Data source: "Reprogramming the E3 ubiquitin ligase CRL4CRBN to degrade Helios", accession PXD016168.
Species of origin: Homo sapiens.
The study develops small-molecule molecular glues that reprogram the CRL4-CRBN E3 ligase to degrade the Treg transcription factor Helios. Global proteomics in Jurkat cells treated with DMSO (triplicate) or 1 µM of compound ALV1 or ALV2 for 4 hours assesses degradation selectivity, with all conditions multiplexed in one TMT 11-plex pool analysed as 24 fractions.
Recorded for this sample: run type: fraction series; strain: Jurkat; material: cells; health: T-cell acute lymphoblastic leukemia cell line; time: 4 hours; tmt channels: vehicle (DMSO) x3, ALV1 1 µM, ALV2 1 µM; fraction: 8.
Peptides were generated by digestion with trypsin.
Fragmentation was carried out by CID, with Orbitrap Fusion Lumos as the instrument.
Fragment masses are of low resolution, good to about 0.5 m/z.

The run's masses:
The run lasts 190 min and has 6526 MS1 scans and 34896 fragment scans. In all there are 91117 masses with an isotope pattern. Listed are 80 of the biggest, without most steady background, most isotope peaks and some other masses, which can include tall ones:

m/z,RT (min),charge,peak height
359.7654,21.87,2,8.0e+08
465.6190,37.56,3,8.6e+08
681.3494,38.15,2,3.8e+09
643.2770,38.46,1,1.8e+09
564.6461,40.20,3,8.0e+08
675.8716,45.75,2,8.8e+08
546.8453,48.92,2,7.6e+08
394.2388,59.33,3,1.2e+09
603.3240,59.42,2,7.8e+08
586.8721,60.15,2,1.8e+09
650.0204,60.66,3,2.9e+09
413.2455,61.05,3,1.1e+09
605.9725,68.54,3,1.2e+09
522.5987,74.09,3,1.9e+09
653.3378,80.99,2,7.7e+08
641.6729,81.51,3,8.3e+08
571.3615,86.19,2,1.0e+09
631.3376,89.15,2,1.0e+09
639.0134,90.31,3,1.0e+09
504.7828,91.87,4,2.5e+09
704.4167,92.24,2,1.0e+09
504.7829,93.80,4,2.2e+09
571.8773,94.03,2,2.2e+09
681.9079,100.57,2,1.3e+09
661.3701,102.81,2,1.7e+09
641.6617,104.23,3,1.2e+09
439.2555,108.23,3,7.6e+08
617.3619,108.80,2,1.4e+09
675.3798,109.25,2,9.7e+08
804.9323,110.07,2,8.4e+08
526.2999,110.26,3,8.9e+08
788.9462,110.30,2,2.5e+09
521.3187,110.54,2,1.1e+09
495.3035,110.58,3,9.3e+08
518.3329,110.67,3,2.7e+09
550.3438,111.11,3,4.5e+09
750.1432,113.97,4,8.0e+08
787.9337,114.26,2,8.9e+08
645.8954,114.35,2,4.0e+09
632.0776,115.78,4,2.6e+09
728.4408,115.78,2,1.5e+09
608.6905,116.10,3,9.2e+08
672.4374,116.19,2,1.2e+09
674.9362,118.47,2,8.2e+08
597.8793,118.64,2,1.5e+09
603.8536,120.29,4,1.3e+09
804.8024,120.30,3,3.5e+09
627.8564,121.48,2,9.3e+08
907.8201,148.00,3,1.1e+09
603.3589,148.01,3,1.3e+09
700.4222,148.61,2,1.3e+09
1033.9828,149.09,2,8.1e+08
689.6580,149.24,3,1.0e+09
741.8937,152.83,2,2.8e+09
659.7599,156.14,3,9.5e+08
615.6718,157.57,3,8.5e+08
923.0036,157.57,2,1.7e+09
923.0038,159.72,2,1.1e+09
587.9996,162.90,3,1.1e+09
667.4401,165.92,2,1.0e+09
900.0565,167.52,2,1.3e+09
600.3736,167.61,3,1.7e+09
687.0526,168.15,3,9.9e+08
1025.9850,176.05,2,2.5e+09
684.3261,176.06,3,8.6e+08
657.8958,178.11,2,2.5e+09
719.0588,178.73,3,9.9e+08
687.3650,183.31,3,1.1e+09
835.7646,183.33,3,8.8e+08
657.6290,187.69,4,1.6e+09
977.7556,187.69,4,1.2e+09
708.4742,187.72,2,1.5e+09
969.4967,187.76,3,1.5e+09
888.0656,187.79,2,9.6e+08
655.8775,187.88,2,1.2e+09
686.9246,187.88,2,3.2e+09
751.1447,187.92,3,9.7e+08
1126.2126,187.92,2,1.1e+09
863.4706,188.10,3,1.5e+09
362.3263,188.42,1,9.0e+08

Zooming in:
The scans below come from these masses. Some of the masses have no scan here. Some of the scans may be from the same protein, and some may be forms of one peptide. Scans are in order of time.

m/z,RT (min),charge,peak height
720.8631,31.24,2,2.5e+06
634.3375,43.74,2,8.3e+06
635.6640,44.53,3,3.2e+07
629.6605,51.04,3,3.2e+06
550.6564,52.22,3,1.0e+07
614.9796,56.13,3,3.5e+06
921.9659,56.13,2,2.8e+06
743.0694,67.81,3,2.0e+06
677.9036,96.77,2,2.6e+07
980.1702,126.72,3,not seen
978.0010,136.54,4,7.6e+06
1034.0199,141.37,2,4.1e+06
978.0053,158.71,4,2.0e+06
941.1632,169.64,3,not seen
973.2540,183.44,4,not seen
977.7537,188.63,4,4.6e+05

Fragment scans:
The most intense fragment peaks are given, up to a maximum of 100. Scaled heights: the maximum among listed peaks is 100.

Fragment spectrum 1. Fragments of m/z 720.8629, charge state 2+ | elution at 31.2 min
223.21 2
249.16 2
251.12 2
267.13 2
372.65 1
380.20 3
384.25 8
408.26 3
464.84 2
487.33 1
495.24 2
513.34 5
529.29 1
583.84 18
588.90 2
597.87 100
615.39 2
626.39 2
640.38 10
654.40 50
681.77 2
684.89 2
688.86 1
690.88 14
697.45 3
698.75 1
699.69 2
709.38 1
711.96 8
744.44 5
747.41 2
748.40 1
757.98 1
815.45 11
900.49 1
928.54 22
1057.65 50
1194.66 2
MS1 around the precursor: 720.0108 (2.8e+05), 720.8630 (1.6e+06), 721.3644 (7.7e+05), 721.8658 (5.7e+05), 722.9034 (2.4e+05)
Shortlist:
* [TMT6plex]-EQQEAIEHID: 99%
Protein: Protein SET (SET, Q01105) (or a close relative)
Fragment ions: y3 at 384.25, b2 at 487.33, y4-H2O at 495.24, y4 at 513.34, b8²⁺ at 597.87, b3 at 615.39, y5 at 626.39, b9²⁺ at 654.40, y6 at 697.45, p-H2O²⁺ at 711.96, b4 at 744.44, b5 at 815.45, b6 at 928.54, b7 at 1057.65, b8 at 1194.66

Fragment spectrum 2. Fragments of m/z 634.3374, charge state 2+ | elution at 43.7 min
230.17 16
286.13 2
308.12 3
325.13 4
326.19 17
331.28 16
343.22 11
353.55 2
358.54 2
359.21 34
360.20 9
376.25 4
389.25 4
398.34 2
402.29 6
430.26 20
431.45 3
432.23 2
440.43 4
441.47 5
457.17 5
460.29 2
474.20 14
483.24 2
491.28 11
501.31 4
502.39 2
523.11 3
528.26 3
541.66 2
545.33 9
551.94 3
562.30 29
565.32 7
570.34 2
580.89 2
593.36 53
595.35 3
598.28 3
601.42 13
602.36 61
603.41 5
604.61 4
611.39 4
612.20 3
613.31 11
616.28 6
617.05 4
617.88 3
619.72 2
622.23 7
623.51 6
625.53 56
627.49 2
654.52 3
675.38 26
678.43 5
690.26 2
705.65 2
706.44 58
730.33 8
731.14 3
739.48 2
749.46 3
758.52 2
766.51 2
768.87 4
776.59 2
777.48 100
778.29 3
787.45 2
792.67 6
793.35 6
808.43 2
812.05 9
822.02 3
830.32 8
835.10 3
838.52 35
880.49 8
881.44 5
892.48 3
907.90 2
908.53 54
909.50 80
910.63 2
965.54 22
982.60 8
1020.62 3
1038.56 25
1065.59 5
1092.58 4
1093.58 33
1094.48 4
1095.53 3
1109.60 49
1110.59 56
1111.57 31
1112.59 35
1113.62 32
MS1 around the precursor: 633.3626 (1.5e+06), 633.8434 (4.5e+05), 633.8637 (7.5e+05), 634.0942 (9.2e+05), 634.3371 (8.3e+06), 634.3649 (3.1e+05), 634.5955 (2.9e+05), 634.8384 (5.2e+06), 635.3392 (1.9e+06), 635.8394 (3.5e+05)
Shortlist:
* [TMT6plex]-EAYIAMGQR: 99%
Protein: General transcription factor IIE subunit 1 (GTF2E1, P29083)
Fragment ions: a1 at 331.28, y3-NH3 at 343.22, b1 at 359.21, y3 at 360.20, a2 at 402.29, b2 at 430.26, b2 iso1 at 431.45, y4-NH3 at 474.20, y4 at 491.28, y5-NH3 at 545.33, y5 at 562.30, a3 at 565.32, b3 at 593.36, p-H2O²⁺ at 625.53, y6 at 675.38, a4 at 678.43, b4 at 706.44, a5 at 749.46, b5 at 777.48, b5 iso1 at 778.29, y7 at 838.52, a6 at 880.49, y8-NH3 at 892.48, b6 at 908.53, y8 at 909.50, y8 iso1 at 910.63, b7 at 965.54, a8 at 1065.59, b8 at 1093.58, b8 iso1 at 1094.48

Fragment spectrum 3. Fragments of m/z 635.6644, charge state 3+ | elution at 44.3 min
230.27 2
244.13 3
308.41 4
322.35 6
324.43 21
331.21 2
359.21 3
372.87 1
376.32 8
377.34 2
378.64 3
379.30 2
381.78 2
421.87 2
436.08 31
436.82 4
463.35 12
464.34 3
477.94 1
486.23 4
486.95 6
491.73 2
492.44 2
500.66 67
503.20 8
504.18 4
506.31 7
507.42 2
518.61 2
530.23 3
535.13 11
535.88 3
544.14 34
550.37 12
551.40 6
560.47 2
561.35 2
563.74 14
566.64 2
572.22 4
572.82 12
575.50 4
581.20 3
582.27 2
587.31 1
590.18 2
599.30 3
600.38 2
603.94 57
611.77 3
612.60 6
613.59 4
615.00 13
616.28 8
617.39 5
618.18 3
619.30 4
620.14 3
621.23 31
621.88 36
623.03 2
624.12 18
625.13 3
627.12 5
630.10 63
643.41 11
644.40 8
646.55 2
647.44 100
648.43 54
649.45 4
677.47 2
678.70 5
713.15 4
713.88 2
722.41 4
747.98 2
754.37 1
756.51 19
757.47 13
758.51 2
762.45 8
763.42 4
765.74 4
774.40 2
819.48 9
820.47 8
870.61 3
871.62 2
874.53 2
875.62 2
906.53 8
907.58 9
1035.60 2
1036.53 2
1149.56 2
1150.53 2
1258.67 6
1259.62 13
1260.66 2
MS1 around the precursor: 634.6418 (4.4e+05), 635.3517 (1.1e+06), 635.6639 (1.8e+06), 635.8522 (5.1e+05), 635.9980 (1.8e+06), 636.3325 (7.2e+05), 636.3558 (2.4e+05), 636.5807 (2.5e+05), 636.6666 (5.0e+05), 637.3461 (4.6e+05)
Shortlist:
* [TMT6plex]-EFHLNESGDPSSK[TMT6plex]: 99%
Protein: Protein SET (SET, Q01105) (or a close relative)
Fragment ions: y4²⁺ at 324.43, a1 at 331.21, b1 at 359.21, y1 at 376.32, y1 iso1 at 377.34, b5²⁺ at 436.08, y2 at 463.35, y2 iso1 at 464.34, b6²⁺ at 500.66, b2 at 506.31, b2 iso1 at 507.42, b7-H2O²⁺ or b7-NH3²⁺ at 535.13, b7²⁺ at 544.14, y3 at 550.37, y3 iso1 at 551.40, b8-H2O²⁺ or b8-NH3²⁺ at 563.74, y9²⁺ at 575.50, b3 at 643.41, y4 at 647.44, y4 iso1 at 648.43, b4 at 756.51, y5 at 762.45, y5 iso1 at 763.42, y6 at 819.48, b5 at 870.61, y7 at 906.53, y8 at 1035.60, y9 at 1149.56, b9 at 1258.67

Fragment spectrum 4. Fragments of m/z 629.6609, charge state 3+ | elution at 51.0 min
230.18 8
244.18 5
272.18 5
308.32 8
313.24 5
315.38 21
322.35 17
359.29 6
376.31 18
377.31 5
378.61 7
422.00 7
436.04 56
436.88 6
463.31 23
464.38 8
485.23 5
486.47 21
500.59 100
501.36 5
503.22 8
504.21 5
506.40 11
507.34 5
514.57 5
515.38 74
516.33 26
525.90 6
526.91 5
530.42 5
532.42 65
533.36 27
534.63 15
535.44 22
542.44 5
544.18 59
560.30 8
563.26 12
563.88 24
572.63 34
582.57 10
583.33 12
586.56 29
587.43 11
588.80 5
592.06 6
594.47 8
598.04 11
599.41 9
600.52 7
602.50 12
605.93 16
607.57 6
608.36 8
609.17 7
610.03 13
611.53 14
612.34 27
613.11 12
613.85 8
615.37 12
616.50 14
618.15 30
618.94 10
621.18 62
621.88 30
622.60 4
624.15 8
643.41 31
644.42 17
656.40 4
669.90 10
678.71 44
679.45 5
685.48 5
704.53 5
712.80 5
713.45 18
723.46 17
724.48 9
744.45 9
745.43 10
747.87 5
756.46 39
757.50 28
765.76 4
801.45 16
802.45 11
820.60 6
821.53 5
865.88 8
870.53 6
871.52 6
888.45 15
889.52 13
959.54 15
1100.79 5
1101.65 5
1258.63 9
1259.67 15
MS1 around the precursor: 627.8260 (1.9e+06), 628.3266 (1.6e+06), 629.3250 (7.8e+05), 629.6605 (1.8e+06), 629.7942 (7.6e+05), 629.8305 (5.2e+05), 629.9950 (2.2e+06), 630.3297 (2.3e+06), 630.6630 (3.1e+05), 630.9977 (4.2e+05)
Relative to scan 3, the neutral mass is about 18.01 Da lighter. The peaks in common include scan 3's b2, b3, b5, b6²⁺, b7²⁺, b9, y1 and y2. Shifted by that mass, divided by the ion's charge: that scan's y3 to 532.42, y4²⁺ to 315.38, y5 to 744.45, y6 to 801.45, y7 to 888.45.
Shortlist:
* [TMT6plex]-EFHLNESGDPS[Dehydrated]SK[TMT6plex]: 85%
* something else: 15%
Protein: Protein SET (SET, Q01105) (or a close relative)
Fragment ions: y4²⁺ at 315.38, b3²⁺ at 322.35, y1 at 376.31, y1 iso1 at 377.31, y2 at 463.31, y2 iso1 at 464.38, b6²⁺ at 500.59, b2 at 506.40, y3-NH3 at 515.38, y3-NH3 iso1 at 516.33, y3 at 532.42, y3 iso1 at 533.36, b7²⁺ at 544.18, b8²⁺ at 572.63, a3 at 615.37, b3 at 643.41, b3 iso1 at 644.42, b10²⁺ at 678.71, b11²⁺ at 712.80, y5 at 744.45, b4 or b12²⁺ at 756.46, y6 at 801.45, b5 at 870.53, y7 at 888.45, b9 at 1258.63

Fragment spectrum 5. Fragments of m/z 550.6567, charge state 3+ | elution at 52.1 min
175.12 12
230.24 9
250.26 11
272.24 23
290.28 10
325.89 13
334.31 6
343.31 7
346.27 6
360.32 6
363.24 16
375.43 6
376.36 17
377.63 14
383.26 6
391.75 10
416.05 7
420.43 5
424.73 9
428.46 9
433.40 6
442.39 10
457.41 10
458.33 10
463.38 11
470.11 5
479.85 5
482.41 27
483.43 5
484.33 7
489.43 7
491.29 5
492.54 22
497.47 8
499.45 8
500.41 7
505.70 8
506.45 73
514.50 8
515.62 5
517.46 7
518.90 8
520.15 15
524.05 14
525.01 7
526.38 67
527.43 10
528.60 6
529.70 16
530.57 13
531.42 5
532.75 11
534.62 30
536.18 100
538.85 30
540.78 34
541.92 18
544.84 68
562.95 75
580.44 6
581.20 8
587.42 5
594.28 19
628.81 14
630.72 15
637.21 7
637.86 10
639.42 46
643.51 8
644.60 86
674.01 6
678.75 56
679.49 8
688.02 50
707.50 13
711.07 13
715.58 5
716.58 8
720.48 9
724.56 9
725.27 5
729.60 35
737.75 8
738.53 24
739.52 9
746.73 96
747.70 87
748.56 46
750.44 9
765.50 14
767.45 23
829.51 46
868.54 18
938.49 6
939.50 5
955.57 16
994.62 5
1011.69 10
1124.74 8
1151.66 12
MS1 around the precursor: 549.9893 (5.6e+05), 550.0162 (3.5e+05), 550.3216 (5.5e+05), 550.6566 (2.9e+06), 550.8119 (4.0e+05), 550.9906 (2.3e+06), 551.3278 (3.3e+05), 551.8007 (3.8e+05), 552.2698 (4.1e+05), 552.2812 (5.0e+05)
Shortlist:
* [TMT6plex]-LRPVSTQLYSTR: 99%
Protein: Chromosome transmission fidelity protein 18 homolog (CHTF18, Q8WVB6)
Fragment ions: y1 at 175.12, b2²⁺ at 250.26, b1 at 343.31, y3-NH3 at 346.27, y3 at 363.24, b5²⁺ at 391.75, b6²⁺ at 442.39, b2-NH3 at 482.41, b2-NH3 iso1 at 483.43, b7-H2O²⁺ at 497.47, b2 at 499.45, b7²⁺ at 506.45, y4 at 526.38, y4 iso1 at 527.43, p-H2O³⁺ at 544.84, b8²⁺ at 562.95, y5 at 639.42, b9²⁺ at 644.60, b10²⁺ at 688.02, b11-H2O²⁺ at 729.60, b11²⁺ at 738.53, b5-NH3 at 765.50, y6 at 767.45, y7 at 868.54, y8 at 955.57, b7 at 1011.69, b8 at 1124.74, y10 at 1151.66

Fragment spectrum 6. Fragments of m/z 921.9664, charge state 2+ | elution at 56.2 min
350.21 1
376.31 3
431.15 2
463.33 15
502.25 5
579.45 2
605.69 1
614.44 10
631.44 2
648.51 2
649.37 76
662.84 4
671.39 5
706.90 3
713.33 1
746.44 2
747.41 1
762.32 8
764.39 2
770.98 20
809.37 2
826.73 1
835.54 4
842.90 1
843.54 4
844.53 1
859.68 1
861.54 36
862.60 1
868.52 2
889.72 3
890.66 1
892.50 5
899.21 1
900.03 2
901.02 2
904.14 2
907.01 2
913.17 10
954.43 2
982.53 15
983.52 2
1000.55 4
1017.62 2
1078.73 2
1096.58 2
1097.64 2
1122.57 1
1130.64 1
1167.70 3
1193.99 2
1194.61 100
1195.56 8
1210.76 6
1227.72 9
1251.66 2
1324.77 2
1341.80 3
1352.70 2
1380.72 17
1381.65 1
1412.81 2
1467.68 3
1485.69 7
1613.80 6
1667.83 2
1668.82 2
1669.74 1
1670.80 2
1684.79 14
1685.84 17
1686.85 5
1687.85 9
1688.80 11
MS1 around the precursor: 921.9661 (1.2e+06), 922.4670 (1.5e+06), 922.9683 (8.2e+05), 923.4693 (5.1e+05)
Shortlist:
* [Acetyl]-MEQANPLRPDGESK[TMT6plex]: 99%
Protein: Centromere protein O (CENPO, Q9BU64)
Fragment ions: y1 at 376.31, b3 at 431.15, y2 at 463.33, b4 at 502.25, y9²⁺ at 614.44, y4 at 649.37, y10²⁺ at 671.39, y11²⁺ at 706.90, y5 at 764.39, y12²⁺ at 770.98, y13²⁺ at 835.54, y6-H2O at 843.54, y6 at 861.54, y6 iso1 at 862.60, p-H2O²⁺ at 913.17, b8 at 982.53, b8 iso1 at 983.52, y7-NH3 at 1000.55, y7 at 1017.62, b10 at 1194.61, b10 iso1 at 1195.56, y9-NH3 at 1210.76, y9 at 1227.72, b11 at 1251.66, y10-NH3 at 1324.77, y10 at 1341.80, b12 at 1380.72, b12 iso1 at 1381.65, y11 at 1412.81, b13 at 1467.68

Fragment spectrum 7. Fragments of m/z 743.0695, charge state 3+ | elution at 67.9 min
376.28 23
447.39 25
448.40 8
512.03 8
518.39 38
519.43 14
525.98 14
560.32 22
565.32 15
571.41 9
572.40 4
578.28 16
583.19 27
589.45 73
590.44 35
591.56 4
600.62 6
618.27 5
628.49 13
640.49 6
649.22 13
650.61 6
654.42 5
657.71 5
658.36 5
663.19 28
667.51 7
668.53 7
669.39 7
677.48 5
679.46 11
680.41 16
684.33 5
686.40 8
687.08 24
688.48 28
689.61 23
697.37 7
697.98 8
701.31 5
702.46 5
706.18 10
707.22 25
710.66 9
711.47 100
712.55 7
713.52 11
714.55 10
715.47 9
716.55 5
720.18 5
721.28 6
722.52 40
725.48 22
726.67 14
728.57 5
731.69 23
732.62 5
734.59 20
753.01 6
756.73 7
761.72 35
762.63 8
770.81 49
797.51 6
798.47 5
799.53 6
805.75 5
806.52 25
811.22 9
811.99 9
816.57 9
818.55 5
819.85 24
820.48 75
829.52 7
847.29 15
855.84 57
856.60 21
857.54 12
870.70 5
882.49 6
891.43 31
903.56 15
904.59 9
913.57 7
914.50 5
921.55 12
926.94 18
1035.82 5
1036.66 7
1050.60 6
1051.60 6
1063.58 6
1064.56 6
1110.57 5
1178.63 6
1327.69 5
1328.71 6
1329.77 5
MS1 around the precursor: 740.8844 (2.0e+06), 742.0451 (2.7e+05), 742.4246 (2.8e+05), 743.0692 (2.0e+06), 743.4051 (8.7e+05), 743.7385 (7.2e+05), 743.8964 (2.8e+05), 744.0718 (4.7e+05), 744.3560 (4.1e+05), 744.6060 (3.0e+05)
Shortlist:
* [TMT6plex]-LVEGLN[Deamidated]GHNC[Carbamidomethyl]SQVAAAK[TMT6plex]: 95%
Protein: Inhibitor of Bruton tyrosine kinase (IBTK, Q9P2D0)
Fragment ions: y1 at 376.28, y2 at 447.39, y2 iso1 at 448.40, y3 at 518.39, y3 iso1 at 519.43, b8²⁺ at 525.98, b3 at 571.41, b9²⁺ at 583.19, y4 at 589.45, y4 iso1 at 590.44, b4 at 628.49, b10²⁺ at 663.19, y11²⁺ at 686.40, y5 at 688.48, a5 at 713.52, b12²⁺ at 770.81, y6-NH3 at 799.53, y6 at 816.57, b14²⁺ at 855.84, b15²⁺ at 891.43, y7 at 903.56, y7 iso1 at 904.59, b7 at 913.57, b7 iso1 at 914.50, b8 at 1050.60, y8 at 1063.58

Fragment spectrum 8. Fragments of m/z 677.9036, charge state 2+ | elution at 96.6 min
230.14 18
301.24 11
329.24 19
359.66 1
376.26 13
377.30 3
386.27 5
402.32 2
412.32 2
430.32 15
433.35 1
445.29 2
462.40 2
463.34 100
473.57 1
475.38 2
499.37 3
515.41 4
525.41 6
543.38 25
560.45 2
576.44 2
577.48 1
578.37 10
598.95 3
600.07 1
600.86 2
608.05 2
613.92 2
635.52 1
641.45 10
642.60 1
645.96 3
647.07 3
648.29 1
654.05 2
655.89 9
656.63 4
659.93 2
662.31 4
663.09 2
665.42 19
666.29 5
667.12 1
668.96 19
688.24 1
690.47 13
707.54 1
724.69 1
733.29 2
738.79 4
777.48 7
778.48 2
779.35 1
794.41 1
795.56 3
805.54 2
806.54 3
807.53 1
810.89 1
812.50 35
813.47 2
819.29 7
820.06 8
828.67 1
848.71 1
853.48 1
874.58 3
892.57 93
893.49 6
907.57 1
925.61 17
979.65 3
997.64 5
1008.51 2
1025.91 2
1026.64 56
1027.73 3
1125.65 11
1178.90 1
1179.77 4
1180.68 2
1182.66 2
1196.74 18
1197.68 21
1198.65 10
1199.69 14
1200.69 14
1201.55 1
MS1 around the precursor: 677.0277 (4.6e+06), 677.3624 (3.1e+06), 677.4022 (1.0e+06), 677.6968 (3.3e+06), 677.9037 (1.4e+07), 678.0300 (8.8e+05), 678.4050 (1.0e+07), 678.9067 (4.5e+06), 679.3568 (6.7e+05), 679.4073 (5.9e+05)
Shortlist:
* [TMT6plex]-VTLFSDSK[TMT6plex]: 99%
Protein: Ribosome biogenesis protein BMS1 homolog (BMS1, Q14692)
Fragment ions: a1 at 301.24, b1 at 329.24, y1 at 376.26, y1 iso1 at 377.30, b2-H2O at 412.32, b2 at 430.32, y2 at 463.34, a3 at 515.41, b3-H2O at 525.41, b3 at 543.38, y3 at 578.37, y4 at 665.42, y4 iso1 at 666.29, p-H2O²⁺ at 668.96, b4 at 690.47, b5 at 777.48, b5 iso1 at 778.48, y5 at 812.50, y5 iso1 at 813.47, b6-H2O at 874.58, b6 at 892.57, b6 iso1 at 893.49, y6 at 925.61, b7 at 979.65, y7 at 1026.64, y7 iso1 at 1027.73

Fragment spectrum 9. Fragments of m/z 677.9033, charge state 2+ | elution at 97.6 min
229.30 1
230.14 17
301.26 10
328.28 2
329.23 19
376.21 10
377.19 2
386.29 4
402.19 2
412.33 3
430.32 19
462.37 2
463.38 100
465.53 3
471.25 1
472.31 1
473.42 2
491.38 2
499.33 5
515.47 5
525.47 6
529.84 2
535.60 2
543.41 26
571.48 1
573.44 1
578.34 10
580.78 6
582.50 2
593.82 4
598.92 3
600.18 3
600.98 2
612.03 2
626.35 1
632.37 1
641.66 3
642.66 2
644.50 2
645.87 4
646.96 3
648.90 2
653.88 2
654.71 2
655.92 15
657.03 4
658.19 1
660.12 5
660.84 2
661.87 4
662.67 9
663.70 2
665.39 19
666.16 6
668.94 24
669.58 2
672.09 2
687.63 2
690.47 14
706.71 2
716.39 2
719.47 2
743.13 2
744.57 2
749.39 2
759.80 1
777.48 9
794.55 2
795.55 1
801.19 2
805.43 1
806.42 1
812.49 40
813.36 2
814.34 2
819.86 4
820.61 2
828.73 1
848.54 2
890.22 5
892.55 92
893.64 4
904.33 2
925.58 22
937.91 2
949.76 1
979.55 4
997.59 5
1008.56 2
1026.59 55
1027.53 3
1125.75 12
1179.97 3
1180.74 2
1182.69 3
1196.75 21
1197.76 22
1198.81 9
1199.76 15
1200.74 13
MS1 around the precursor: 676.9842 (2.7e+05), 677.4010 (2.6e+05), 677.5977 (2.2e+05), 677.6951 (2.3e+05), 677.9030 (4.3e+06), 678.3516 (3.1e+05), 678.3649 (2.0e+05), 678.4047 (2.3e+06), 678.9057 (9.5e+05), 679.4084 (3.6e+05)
The same precursor as scan 8. The peaks in common include that scan's b7, y1, y2, y3, y4, y5, y6 and y7.
Shortlist:
* [TMT6plex]-VTLFSDSK[TMT6plex]: 99%
Protein: Ribosome biogenesis protein BMS1 homolog (BMS1, Q14692)
Fragment ions: a1 at 301.26, b1 at 329.23, y1 at 376.21, y1 iso1 at 377.19, b2-H2O at 412.33, b2 at 430.32, y2 at 463.38, a3 at 515.47, b3-H2O at 525.47, b3 at 543.41, y3 at 578.34, y4 at 665.39, p-H2O²⁺ at 668.94, b4 at 690.47, b5 at 777.48, y5 at 812.49, y5 iso1 at 813.36, b6 at 892.55, b6 iso1 at 893.64, y6 at 925.58, b7 at 979.55, y7 at 1026.59, y7 iso1 at 1027.53

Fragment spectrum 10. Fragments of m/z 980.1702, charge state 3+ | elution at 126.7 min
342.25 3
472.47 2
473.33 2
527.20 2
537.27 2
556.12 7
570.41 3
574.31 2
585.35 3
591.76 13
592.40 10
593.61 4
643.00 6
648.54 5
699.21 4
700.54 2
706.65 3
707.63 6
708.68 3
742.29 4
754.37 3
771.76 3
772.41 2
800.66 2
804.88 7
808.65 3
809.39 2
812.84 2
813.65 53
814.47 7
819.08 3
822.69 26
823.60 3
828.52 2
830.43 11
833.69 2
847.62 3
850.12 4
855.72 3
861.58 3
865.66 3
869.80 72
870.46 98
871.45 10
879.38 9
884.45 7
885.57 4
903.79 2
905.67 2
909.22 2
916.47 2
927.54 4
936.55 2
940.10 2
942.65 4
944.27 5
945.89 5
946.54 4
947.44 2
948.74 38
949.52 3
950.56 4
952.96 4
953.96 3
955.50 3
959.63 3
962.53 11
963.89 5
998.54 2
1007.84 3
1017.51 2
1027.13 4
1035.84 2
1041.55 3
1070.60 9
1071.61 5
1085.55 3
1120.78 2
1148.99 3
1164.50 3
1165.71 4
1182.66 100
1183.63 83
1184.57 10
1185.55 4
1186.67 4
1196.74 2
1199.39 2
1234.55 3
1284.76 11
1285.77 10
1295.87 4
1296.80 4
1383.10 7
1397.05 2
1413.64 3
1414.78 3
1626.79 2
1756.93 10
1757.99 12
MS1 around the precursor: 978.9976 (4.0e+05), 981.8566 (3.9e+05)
Shortlist:
* [TMT6plex]-GGLQNGQSVDVEETLPSEPENGALLR: 99%
Protein: Zinc finger protein 839 (ZNF839, A8K0R7)
Fragment ions: y4 at 472.47, b4 at 585.35, y11²⁺ at 591.76, y7 at 772.41, b14-H2O²⁺ at 813.65, b14²⁺ at 822.69, b15²⁺ at 879.38, b7 at 884.45, b7 iso1 at 885.57, b16²⁺ at 927.54, y9 at 998.54, b9 at 1070.60, b9 iso1 at 1071.61, y10 at 1085.55, y11 at 1182.66, y11 iso1 at 1183.63, b11 at 1284.76, b11 iso1 at 1285.77, y12 at 1295.87, y12 iso1 at 1296.80, b14-NH3 at 1626.79, b15 at 1756.93, b15 iso1 at 1757.99

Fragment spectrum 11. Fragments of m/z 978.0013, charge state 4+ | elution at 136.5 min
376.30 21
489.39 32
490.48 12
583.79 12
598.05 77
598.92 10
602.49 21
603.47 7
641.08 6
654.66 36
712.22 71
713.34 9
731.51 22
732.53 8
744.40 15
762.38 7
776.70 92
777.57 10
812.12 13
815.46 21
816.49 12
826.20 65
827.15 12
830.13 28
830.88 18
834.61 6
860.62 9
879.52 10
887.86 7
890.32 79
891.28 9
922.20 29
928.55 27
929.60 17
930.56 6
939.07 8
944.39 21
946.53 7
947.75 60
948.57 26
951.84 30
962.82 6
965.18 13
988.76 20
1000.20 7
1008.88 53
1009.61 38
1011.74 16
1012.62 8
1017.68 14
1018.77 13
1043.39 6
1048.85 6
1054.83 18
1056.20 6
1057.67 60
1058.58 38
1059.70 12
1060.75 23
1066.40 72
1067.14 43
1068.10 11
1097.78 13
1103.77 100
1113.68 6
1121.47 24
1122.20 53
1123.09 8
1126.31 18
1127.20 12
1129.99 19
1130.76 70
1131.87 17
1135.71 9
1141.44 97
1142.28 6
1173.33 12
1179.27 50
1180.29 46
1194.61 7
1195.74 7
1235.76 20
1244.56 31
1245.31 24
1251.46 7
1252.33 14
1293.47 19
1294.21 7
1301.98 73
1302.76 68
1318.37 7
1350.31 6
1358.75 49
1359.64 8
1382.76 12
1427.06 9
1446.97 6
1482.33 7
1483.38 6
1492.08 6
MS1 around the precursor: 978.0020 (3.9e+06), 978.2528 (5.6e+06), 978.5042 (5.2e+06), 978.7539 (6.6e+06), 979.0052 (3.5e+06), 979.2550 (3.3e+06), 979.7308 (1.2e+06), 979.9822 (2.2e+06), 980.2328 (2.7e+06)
Against scan 1, the neutral mass is about 2468.26 Da heavier. The peaks in common include that scan's b4, b5, b6, b7, b8, b8²⁺ and b9²⁺.
Shortlist:
* [TMT6plex]-EQQEAIEHIDEVQNEIDRLN[Deamidated]EQASEEILK[TMT6plex]: 50%
* [TMT6plex]-EQQEAIEHIDEVQN[Deamidated]EIDRLNEQASEEILK[TMT6plex]: 15%
* [TMT6plex]-EQQEAIEHIDEVQNEIDRLNEQ[Deamidated]ASEEILK[TMT6plex]: 15%
* [TMT6plex]-EQQEAIEHIDEVQ[Deamidated]NEIDRLNEQASEEILK[TMT6plex]: 5%
* something else: 15%
The doubt is over which residue is modified.
Protein: Protein SET (SET, Q01105)
Fragment ions, assuming the first: y1 at 376.30, y2 at 489.39, y2 iso1 at 490.48, b8²⁺ at 598.05, y3 at 602.49, y3 iso1 at 603.47, b9²⁺ at 654.66, b10²⁺ at 712.22, y4 at 731.51, y4 iso1 at 732.53, b4 at 744.40, b11²⁺ at 776.70, b5 at 815.46, b5 iso1 at 816.49, b12²⁺ at 826.20, y19³⁺ at 830.13, y5 at 860.62, b13²⁺ at 890.32, b21³⁺ at 922.20, b6 at 928.55, b6 iso1 at 929.60, y6 at 947.75, y6 iso1 at 948.57, y22³⁺ at 951.84, y15-H2O²⁺ at 1000.20, b15²⁺ at 1011.74, y25³⁺ at 1056.20, b7 at 1057.67, b7 iso1 at 1058.58, y16²⁺ at 1066.40, b8 at 1194.61, y19²⁺ at 1244.56, b19-H2O²⁺ at 1251.46, y20²⁺ at 1301.98, y22²⁺ at 1427.06

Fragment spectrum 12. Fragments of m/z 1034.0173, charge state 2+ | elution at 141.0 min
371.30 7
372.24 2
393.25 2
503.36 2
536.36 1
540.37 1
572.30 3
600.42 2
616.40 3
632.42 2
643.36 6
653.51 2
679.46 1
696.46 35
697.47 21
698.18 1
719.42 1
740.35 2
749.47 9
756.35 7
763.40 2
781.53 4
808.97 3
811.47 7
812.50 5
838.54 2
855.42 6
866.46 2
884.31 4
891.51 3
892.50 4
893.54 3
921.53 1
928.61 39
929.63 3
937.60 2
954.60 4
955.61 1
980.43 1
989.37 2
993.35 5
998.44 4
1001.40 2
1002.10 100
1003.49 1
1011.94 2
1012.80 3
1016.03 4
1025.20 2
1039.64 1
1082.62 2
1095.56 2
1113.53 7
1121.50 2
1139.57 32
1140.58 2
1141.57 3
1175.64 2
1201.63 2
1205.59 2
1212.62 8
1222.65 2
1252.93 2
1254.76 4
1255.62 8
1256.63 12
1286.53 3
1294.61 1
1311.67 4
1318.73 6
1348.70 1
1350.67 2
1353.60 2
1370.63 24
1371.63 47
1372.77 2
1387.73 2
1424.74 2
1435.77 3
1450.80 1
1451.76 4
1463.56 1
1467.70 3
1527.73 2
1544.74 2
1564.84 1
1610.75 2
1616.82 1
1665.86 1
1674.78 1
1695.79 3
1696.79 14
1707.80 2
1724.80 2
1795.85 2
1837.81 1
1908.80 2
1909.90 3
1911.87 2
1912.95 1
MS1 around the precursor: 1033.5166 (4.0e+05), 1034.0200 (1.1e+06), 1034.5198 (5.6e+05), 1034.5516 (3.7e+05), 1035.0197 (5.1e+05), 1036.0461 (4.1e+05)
Shortlist:
* [TMT6plex]-YFLQGM[Oxidation]GYIPSASMTR: 80%
* [TMT6plex]-IQEYEFTDDPIDVPR as its M+1 isotope: 10%
Another sequence also explains some of the peaks.
Protein: Protein NDRG3 (NDRG3, Q9UGV2), if the peptide is right
Fragment ions, assuming the first: b3 at 653.51, y7 at 749.47, b4-H2O at 763.40, b4 at 781.53, b5 at 838.54, y10 at 1082.62, y11-NH3 at 1212.62, y12 at 1286.53, b9 at 1318.73

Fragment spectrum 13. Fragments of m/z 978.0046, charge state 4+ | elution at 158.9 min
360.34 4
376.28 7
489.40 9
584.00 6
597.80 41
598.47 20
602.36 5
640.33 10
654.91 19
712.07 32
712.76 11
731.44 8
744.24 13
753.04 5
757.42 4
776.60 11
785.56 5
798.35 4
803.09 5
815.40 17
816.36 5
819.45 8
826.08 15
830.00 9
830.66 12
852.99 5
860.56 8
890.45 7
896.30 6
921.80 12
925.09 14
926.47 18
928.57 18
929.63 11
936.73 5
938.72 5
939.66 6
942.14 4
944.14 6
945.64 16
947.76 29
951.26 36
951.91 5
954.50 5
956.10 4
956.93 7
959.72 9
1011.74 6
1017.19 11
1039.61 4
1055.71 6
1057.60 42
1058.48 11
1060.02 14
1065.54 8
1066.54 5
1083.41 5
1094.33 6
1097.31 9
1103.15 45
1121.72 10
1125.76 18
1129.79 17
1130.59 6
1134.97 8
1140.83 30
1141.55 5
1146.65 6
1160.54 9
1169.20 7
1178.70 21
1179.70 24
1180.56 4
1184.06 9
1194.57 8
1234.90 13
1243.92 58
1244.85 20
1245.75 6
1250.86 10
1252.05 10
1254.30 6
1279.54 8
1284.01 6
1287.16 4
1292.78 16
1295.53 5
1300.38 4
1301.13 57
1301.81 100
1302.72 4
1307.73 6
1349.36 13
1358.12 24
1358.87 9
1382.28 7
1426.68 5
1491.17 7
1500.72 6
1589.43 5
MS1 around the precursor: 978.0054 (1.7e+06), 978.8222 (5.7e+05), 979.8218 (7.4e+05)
Shortlist:
* [TMT6plex]-EQQEAIEHIDEVQNEIDRLNEQASEEILK[TMT6plex] as its M+1 isotope: 70%
* [TMT6plex]-EQQEAIEHIDEVQ[Deamidated]NEIDRLNEQASEEILK[TMT6plex]: 15%
* something else: 15%
A deamidated peptide is hard to tell from a heavier isotope of the unmodified one.
Protein: Protein SET (SET, Q01105)
Fragment ions, assuming the first: y1 at 376.28, y2 at 489.40, b8²⁺ at 597.80, y3 at 602.36, b10²⁺ at 712.07, y4 at 731.44, b4 at 744.24, b11²⁺ at 776.60, b5-NH3 at 798.35, b5 at 815.40, b5 iso1 at 816.36, b12²⁺ at 826.08, y5 at 860.56, b21³⁺ at 921.80, b6 at 928.57, b6 iso1 at 929.63, y14²⁺ at 944.14, y6 at 947.76, y22³⁺ at 951.26, b15²⁺ at 1011.74, b24³⁺ at 1017.19, b7-H2O at 1039.61, b7 at 1057.60, b7 iso1 at 1058.48, y16²⁺ at 1065.54, b26³⁺ at 1103.15, b17²⁺ at 1125.76, y17²⁺ at 1129.79, b27³⁺ at 1140.83, y8 at 1146.65, y28³⁺ at 1184.06, b8 at 1194.57, y19-H2O²⁺ at 1234.90, y19²⁺ at 1243.92, y20²⁺ at 1301.13, b9 at 1307.73, y21²⁺ at 1358.12, b25²⁺ at 1589.43

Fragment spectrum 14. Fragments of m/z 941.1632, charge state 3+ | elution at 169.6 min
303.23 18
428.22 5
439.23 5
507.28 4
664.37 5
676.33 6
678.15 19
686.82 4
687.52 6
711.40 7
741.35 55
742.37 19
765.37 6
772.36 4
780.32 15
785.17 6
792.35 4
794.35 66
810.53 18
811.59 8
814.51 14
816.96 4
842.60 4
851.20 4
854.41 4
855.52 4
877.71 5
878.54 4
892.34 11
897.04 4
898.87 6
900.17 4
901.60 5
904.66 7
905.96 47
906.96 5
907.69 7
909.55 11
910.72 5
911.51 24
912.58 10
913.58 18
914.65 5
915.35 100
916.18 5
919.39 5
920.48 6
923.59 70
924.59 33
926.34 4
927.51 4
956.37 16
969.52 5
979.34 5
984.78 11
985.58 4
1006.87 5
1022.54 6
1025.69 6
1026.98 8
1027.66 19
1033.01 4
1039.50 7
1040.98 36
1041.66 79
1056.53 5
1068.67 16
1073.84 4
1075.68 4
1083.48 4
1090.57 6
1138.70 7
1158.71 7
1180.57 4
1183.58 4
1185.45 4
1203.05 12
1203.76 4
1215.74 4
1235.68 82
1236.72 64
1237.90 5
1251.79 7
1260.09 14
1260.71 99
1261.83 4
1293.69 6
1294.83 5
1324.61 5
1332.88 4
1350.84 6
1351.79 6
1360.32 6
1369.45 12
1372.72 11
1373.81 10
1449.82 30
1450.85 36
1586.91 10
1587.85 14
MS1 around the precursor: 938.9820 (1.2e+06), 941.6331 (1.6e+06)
Shortlist:
* [TMT6plex]-YNGFVLPC[Carbamidomethyl]LGVHPVQGLPPEDQR: 99%
Protein: Deoxyribonuclease TATDN3 (TATDN3, Q17R31)
Fragment ions: y2 at 303.23, b2 at 507.28, y12²⁺ at 686.82, b4 at 711.40, y6 at 741.35, y6 iso1 at 742.37, b12²⁺ at 794.35, b5 at 810.53, b5 iso1 at 811.59, b13²⁺ at 842.60, y7 at 854.41, b14²⁺ or y16-H2O²⁺ at 892.34, y16²⁺ at 901.60, y8 at 911.51, y8 iso1 at 912.58, b6 at 923.59, b6 iso1 at 924.59, b15²⁺ at 956.37, b16²⁺ at 984.78, y9-NH3 at 1022.54, y9 at 1039.50, b17²⁺ at 1040.98, b8 at 1180.57, b20²⁺ at 1203.05, y11 at 1235.68, y11 iso1 at 1236.72, b21²⁺ at 1260.09, b9 at 1293.69, b9 iso1 at 1294.83, b10 at 1350.84, b10 iso1 at 1351.79, y12 at 1372.72, y12 iso1 at 1373.81, b11 at 1449.82, b12 at 1586.91

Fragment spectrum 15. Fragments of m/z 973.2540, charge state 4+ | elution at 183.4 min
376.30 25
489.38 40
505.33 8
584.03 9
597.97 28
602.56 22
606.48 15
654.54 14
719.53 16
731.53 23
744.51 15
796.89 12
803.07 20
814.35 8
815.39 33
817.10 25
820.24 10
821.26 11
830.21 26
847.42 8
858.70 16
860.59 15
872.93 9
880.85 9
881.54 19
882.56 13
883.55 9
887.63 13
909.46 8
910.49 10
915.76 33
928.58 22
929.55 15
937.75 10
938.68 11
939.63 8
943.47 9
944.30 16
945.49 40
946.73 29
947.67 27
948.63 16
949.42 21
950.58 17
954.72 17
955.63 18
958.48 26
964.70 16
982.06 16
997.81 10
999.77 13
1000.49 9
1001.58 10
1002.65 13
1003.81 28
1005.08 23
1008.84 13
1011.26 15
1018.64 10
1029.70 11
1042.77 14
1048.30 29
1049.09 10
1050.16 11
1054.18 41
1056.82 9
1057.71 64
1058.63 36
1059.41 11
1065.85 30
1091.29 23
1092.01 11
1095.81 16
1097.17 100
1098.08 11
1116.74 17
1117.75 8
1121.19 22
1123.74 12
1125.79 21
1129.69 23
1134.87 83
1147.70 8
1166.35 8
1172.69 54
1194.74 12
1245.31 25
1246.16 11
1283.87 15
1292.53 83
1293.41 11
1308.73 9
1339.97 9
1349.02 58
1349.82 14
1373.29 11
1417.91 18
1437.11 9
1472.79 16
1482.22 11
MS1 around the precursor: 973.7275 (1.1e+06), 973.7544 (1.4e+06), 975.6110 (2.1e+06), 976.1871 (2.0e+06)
Relative to scan 1, the neutral mass is about 2449.28 Da heavier. Shared peaks include that scan's b5, b6, b7, b8²⁺ and b9²⁺.
Shortlist:
* [TMT6plex]-EQQEAIEHID[Dehydrated]EVQNEIDRLNEQASEEILK[TMT6plex]: 60%
* [TMT6plex]-EQQEAIEHIDE[Dehydrated]VQNEIDRLNEQASEEILK[TMT6plex]: 25%
* something else: 15%
The doubt is over which residue is modified.
Protein: Protein SET (SET, Q01105)
Fragment ions, assuming the first: y1 at 376.30, y2 at 489.38, b8²⁺ at 597.97, y3 at 602.56, b9²⁺ at 654.54, y4 at 731.53, b5 at 815.39, b12²⁺ at 817.10, y5 at 860.59, y13²⁺ at 887.63, b6-H2O at 910.49, b21³⁺ at 915.76, b6 at 928.58, y14²⁺ at 944.30, y22³⁺ at 945.49, y7-NH3 at 1001.58, b15²⁺ at 1002.65, y15²⁺ at 1008.84, y7 at 1018.64, b25³⁺ at 1054.18, b7 at 1057.71, b7 iso1 at 1058.63, y16²⁺ at 1065.85, b26³⁺ at 1097.17, b17²⁺ at 1116.74, y17²⁺ or y8-NH3 at 1129.69, b27³⁺ at 1134.87, b18²⁺ or b8 at 1194.74, y20²⁺ at 1292.53, y21²⁺ at 1349.02

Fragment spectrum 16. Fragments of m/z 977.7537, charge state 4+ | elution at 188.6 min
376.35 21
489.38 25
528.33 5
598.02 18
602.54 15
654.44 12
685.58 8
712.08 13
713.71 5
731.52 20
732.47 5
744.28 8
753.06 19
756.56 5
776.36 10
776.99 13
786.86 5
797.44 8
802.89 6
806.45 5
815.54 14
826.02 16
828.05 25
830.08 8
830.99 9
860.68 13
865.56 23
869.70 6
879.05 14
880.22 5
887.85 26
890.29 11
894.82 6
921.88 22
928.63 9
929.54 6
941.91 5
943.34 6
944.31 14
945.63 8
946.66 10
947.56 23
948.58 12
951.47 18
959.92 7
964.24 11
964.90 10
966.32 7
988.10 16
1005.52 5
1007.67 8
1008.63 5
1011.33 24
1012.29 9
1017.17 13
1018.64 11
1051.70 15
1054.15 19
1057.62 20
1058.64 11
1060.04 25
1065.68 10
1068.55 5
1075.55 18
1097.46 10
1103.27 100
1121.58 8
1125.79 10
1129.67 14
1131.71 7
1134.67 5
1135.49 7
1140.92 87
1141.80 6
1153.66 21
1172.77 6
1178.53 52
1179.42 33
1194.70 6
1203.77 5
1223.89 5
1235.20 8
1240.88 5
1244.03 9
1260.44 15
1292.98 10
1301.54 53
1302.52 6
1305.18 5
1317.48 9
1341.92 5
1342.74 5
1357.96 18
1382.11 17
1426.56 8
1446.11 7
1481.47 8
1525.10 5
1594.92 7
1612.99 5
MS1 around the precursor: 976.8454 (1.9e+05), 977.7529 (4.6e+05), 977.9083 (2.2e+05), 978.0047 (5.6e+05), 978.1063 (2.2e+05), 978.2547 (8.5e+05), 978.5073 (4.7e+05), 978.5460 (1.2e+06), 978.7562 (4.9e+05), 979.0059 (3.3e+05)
Against scan 1, the neutral mass is about 2467.27 Da heavier. The peaks in common include that scan's b4, b5, b6, b7, b8²⁺ and b9²⁺.
Shortlist:
* [TMT6plex]-EQQEAIEHIDEVQNEIDRLNEQASEEILK[TMT6plex]: 99%
Protein: Protein SET (SET, Q01105)
Fragment ions: y1 at 376.35, y2 at 489.38, b8²⁺ at 598.02, y3 at 602.54, b9²⁺ at 654.44, b10²⁺ at 712.08, y4 at 731.52, y4 iso1 at 732.47, b4 at 744.28, b11²⁺ at 776.36, b5-H2O at 797.44, b5 at 815.54, b12²⁺ at 826.02, y5 at 860.68, b6 at 928.63, y14²⁺ at 944.31, y6 at 947.56, y6 iso1 at 948.58, y22³⁺ at 951.47, b24³⁺ at 1017.17, y7 at 1018.64, b7 at 1057.62, b7 iso1 at 1058.64, y16²⁺ at 1065.68, b26³⁺ at 1103.27, b17²⁺ at 1125.79, y17²⁺ or y8-NH3 at 1129.67, b27³⁺ at 1140.92, b28³⁺ at 1178.53, b18²⁺ at 1203.77, b19²⁺ at 1260.44, y20²⁺ at 1301.54, b20²⁺ at 1317.48, y21²⁺ at 1357.96, y22²⁺ at 1426.56, b23²⁺ at 1481.47

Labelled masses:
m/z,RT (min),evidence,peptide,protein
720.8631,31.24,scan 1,[TMT6plex]-EQQEAIEHID,SET (or a close relative)
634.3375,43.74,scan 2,[TMT6plex]-EAYIAMGQR,GTF2E1
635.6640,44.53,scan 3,[TMT6plex]-EFHLNESGDPSSK[TMT6plex],SET (or a close relative)
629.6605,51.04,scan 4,[TMT6plex]-EFHLNESGDPS[Dehydrated]SK[TMT6plex],SET (or a close relative)
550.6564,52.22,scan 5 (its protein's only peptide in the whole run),[TMT6plex]-LRPVSTQLYSTR,CHTF18 (rests on one peptide)
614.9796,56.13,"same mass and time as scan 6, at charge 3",[Acetyl]-MEQANPLRPDGESK[TMT6plex],CENPO
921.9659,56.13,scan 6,[Acetyl]-MEQANPLRPDGESK[TMT6plex],CENPO
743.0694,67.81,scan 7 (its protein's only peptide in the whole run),[TMT6plex]-LVEGLN[Deamidated]GHNC[Carbamidomethyl]SQVAAAK[TMT6plex],IBTK (rests on one peptide)
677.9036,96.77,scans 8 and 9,[TMT6plex]-VTLFSDSK[TMT6plex],BMS1
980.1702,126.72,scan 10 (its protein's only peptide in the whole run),[TMT6plex]-GGLQNGQSVDVEETLPSEPENGALLR,ZNF839 (rests on one peptide)
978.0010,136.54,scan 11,[TMT6plex]-EQQEAIEHIDEVQNEIDRLN[Deamidated]EQASEEILK[TMT6plex] (site uncertain),SET
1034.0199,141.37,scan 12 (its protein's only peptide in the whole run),[TMT6plex]-YFLQGM[Oxidation]GYIPSASMTR (uncertain),"NDRG3, if the peptide is right (rests on one peptide)"
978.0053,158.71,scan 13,[TMT6plex]-EQQEAIEHIDEVQNEIDRLNEQASEEILK[TMT6plex] as its M+1 isotope (uncertain),SET
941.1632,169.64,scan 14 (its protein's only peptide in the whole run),[TMT6plex]-YNGFVLPC[Carbamidomethyl]LGVHPVQGLPPEDQR,TATDN3 (rests on one peptide)
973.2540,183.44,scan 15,[TMT6plex]-EQQEAIEHID[Dehydrated]EVQNEIDRLNEQASEEILK[TMT6plex] (site uncertain),SET
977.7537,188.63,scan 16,[TMT6plex]-EQQEAIEHIDEVQNEIDRLNEQASEEILK[TMT6plex],SET

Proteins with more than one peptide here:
- Scans 1, 3, 4, 11, 13, 15 and 16: 3 peptides of Protein SET (SET, Q01105). These scans cover residues 40-68 and 155-167 of its 290 residues. 2 of the peptides could also come from a close relative.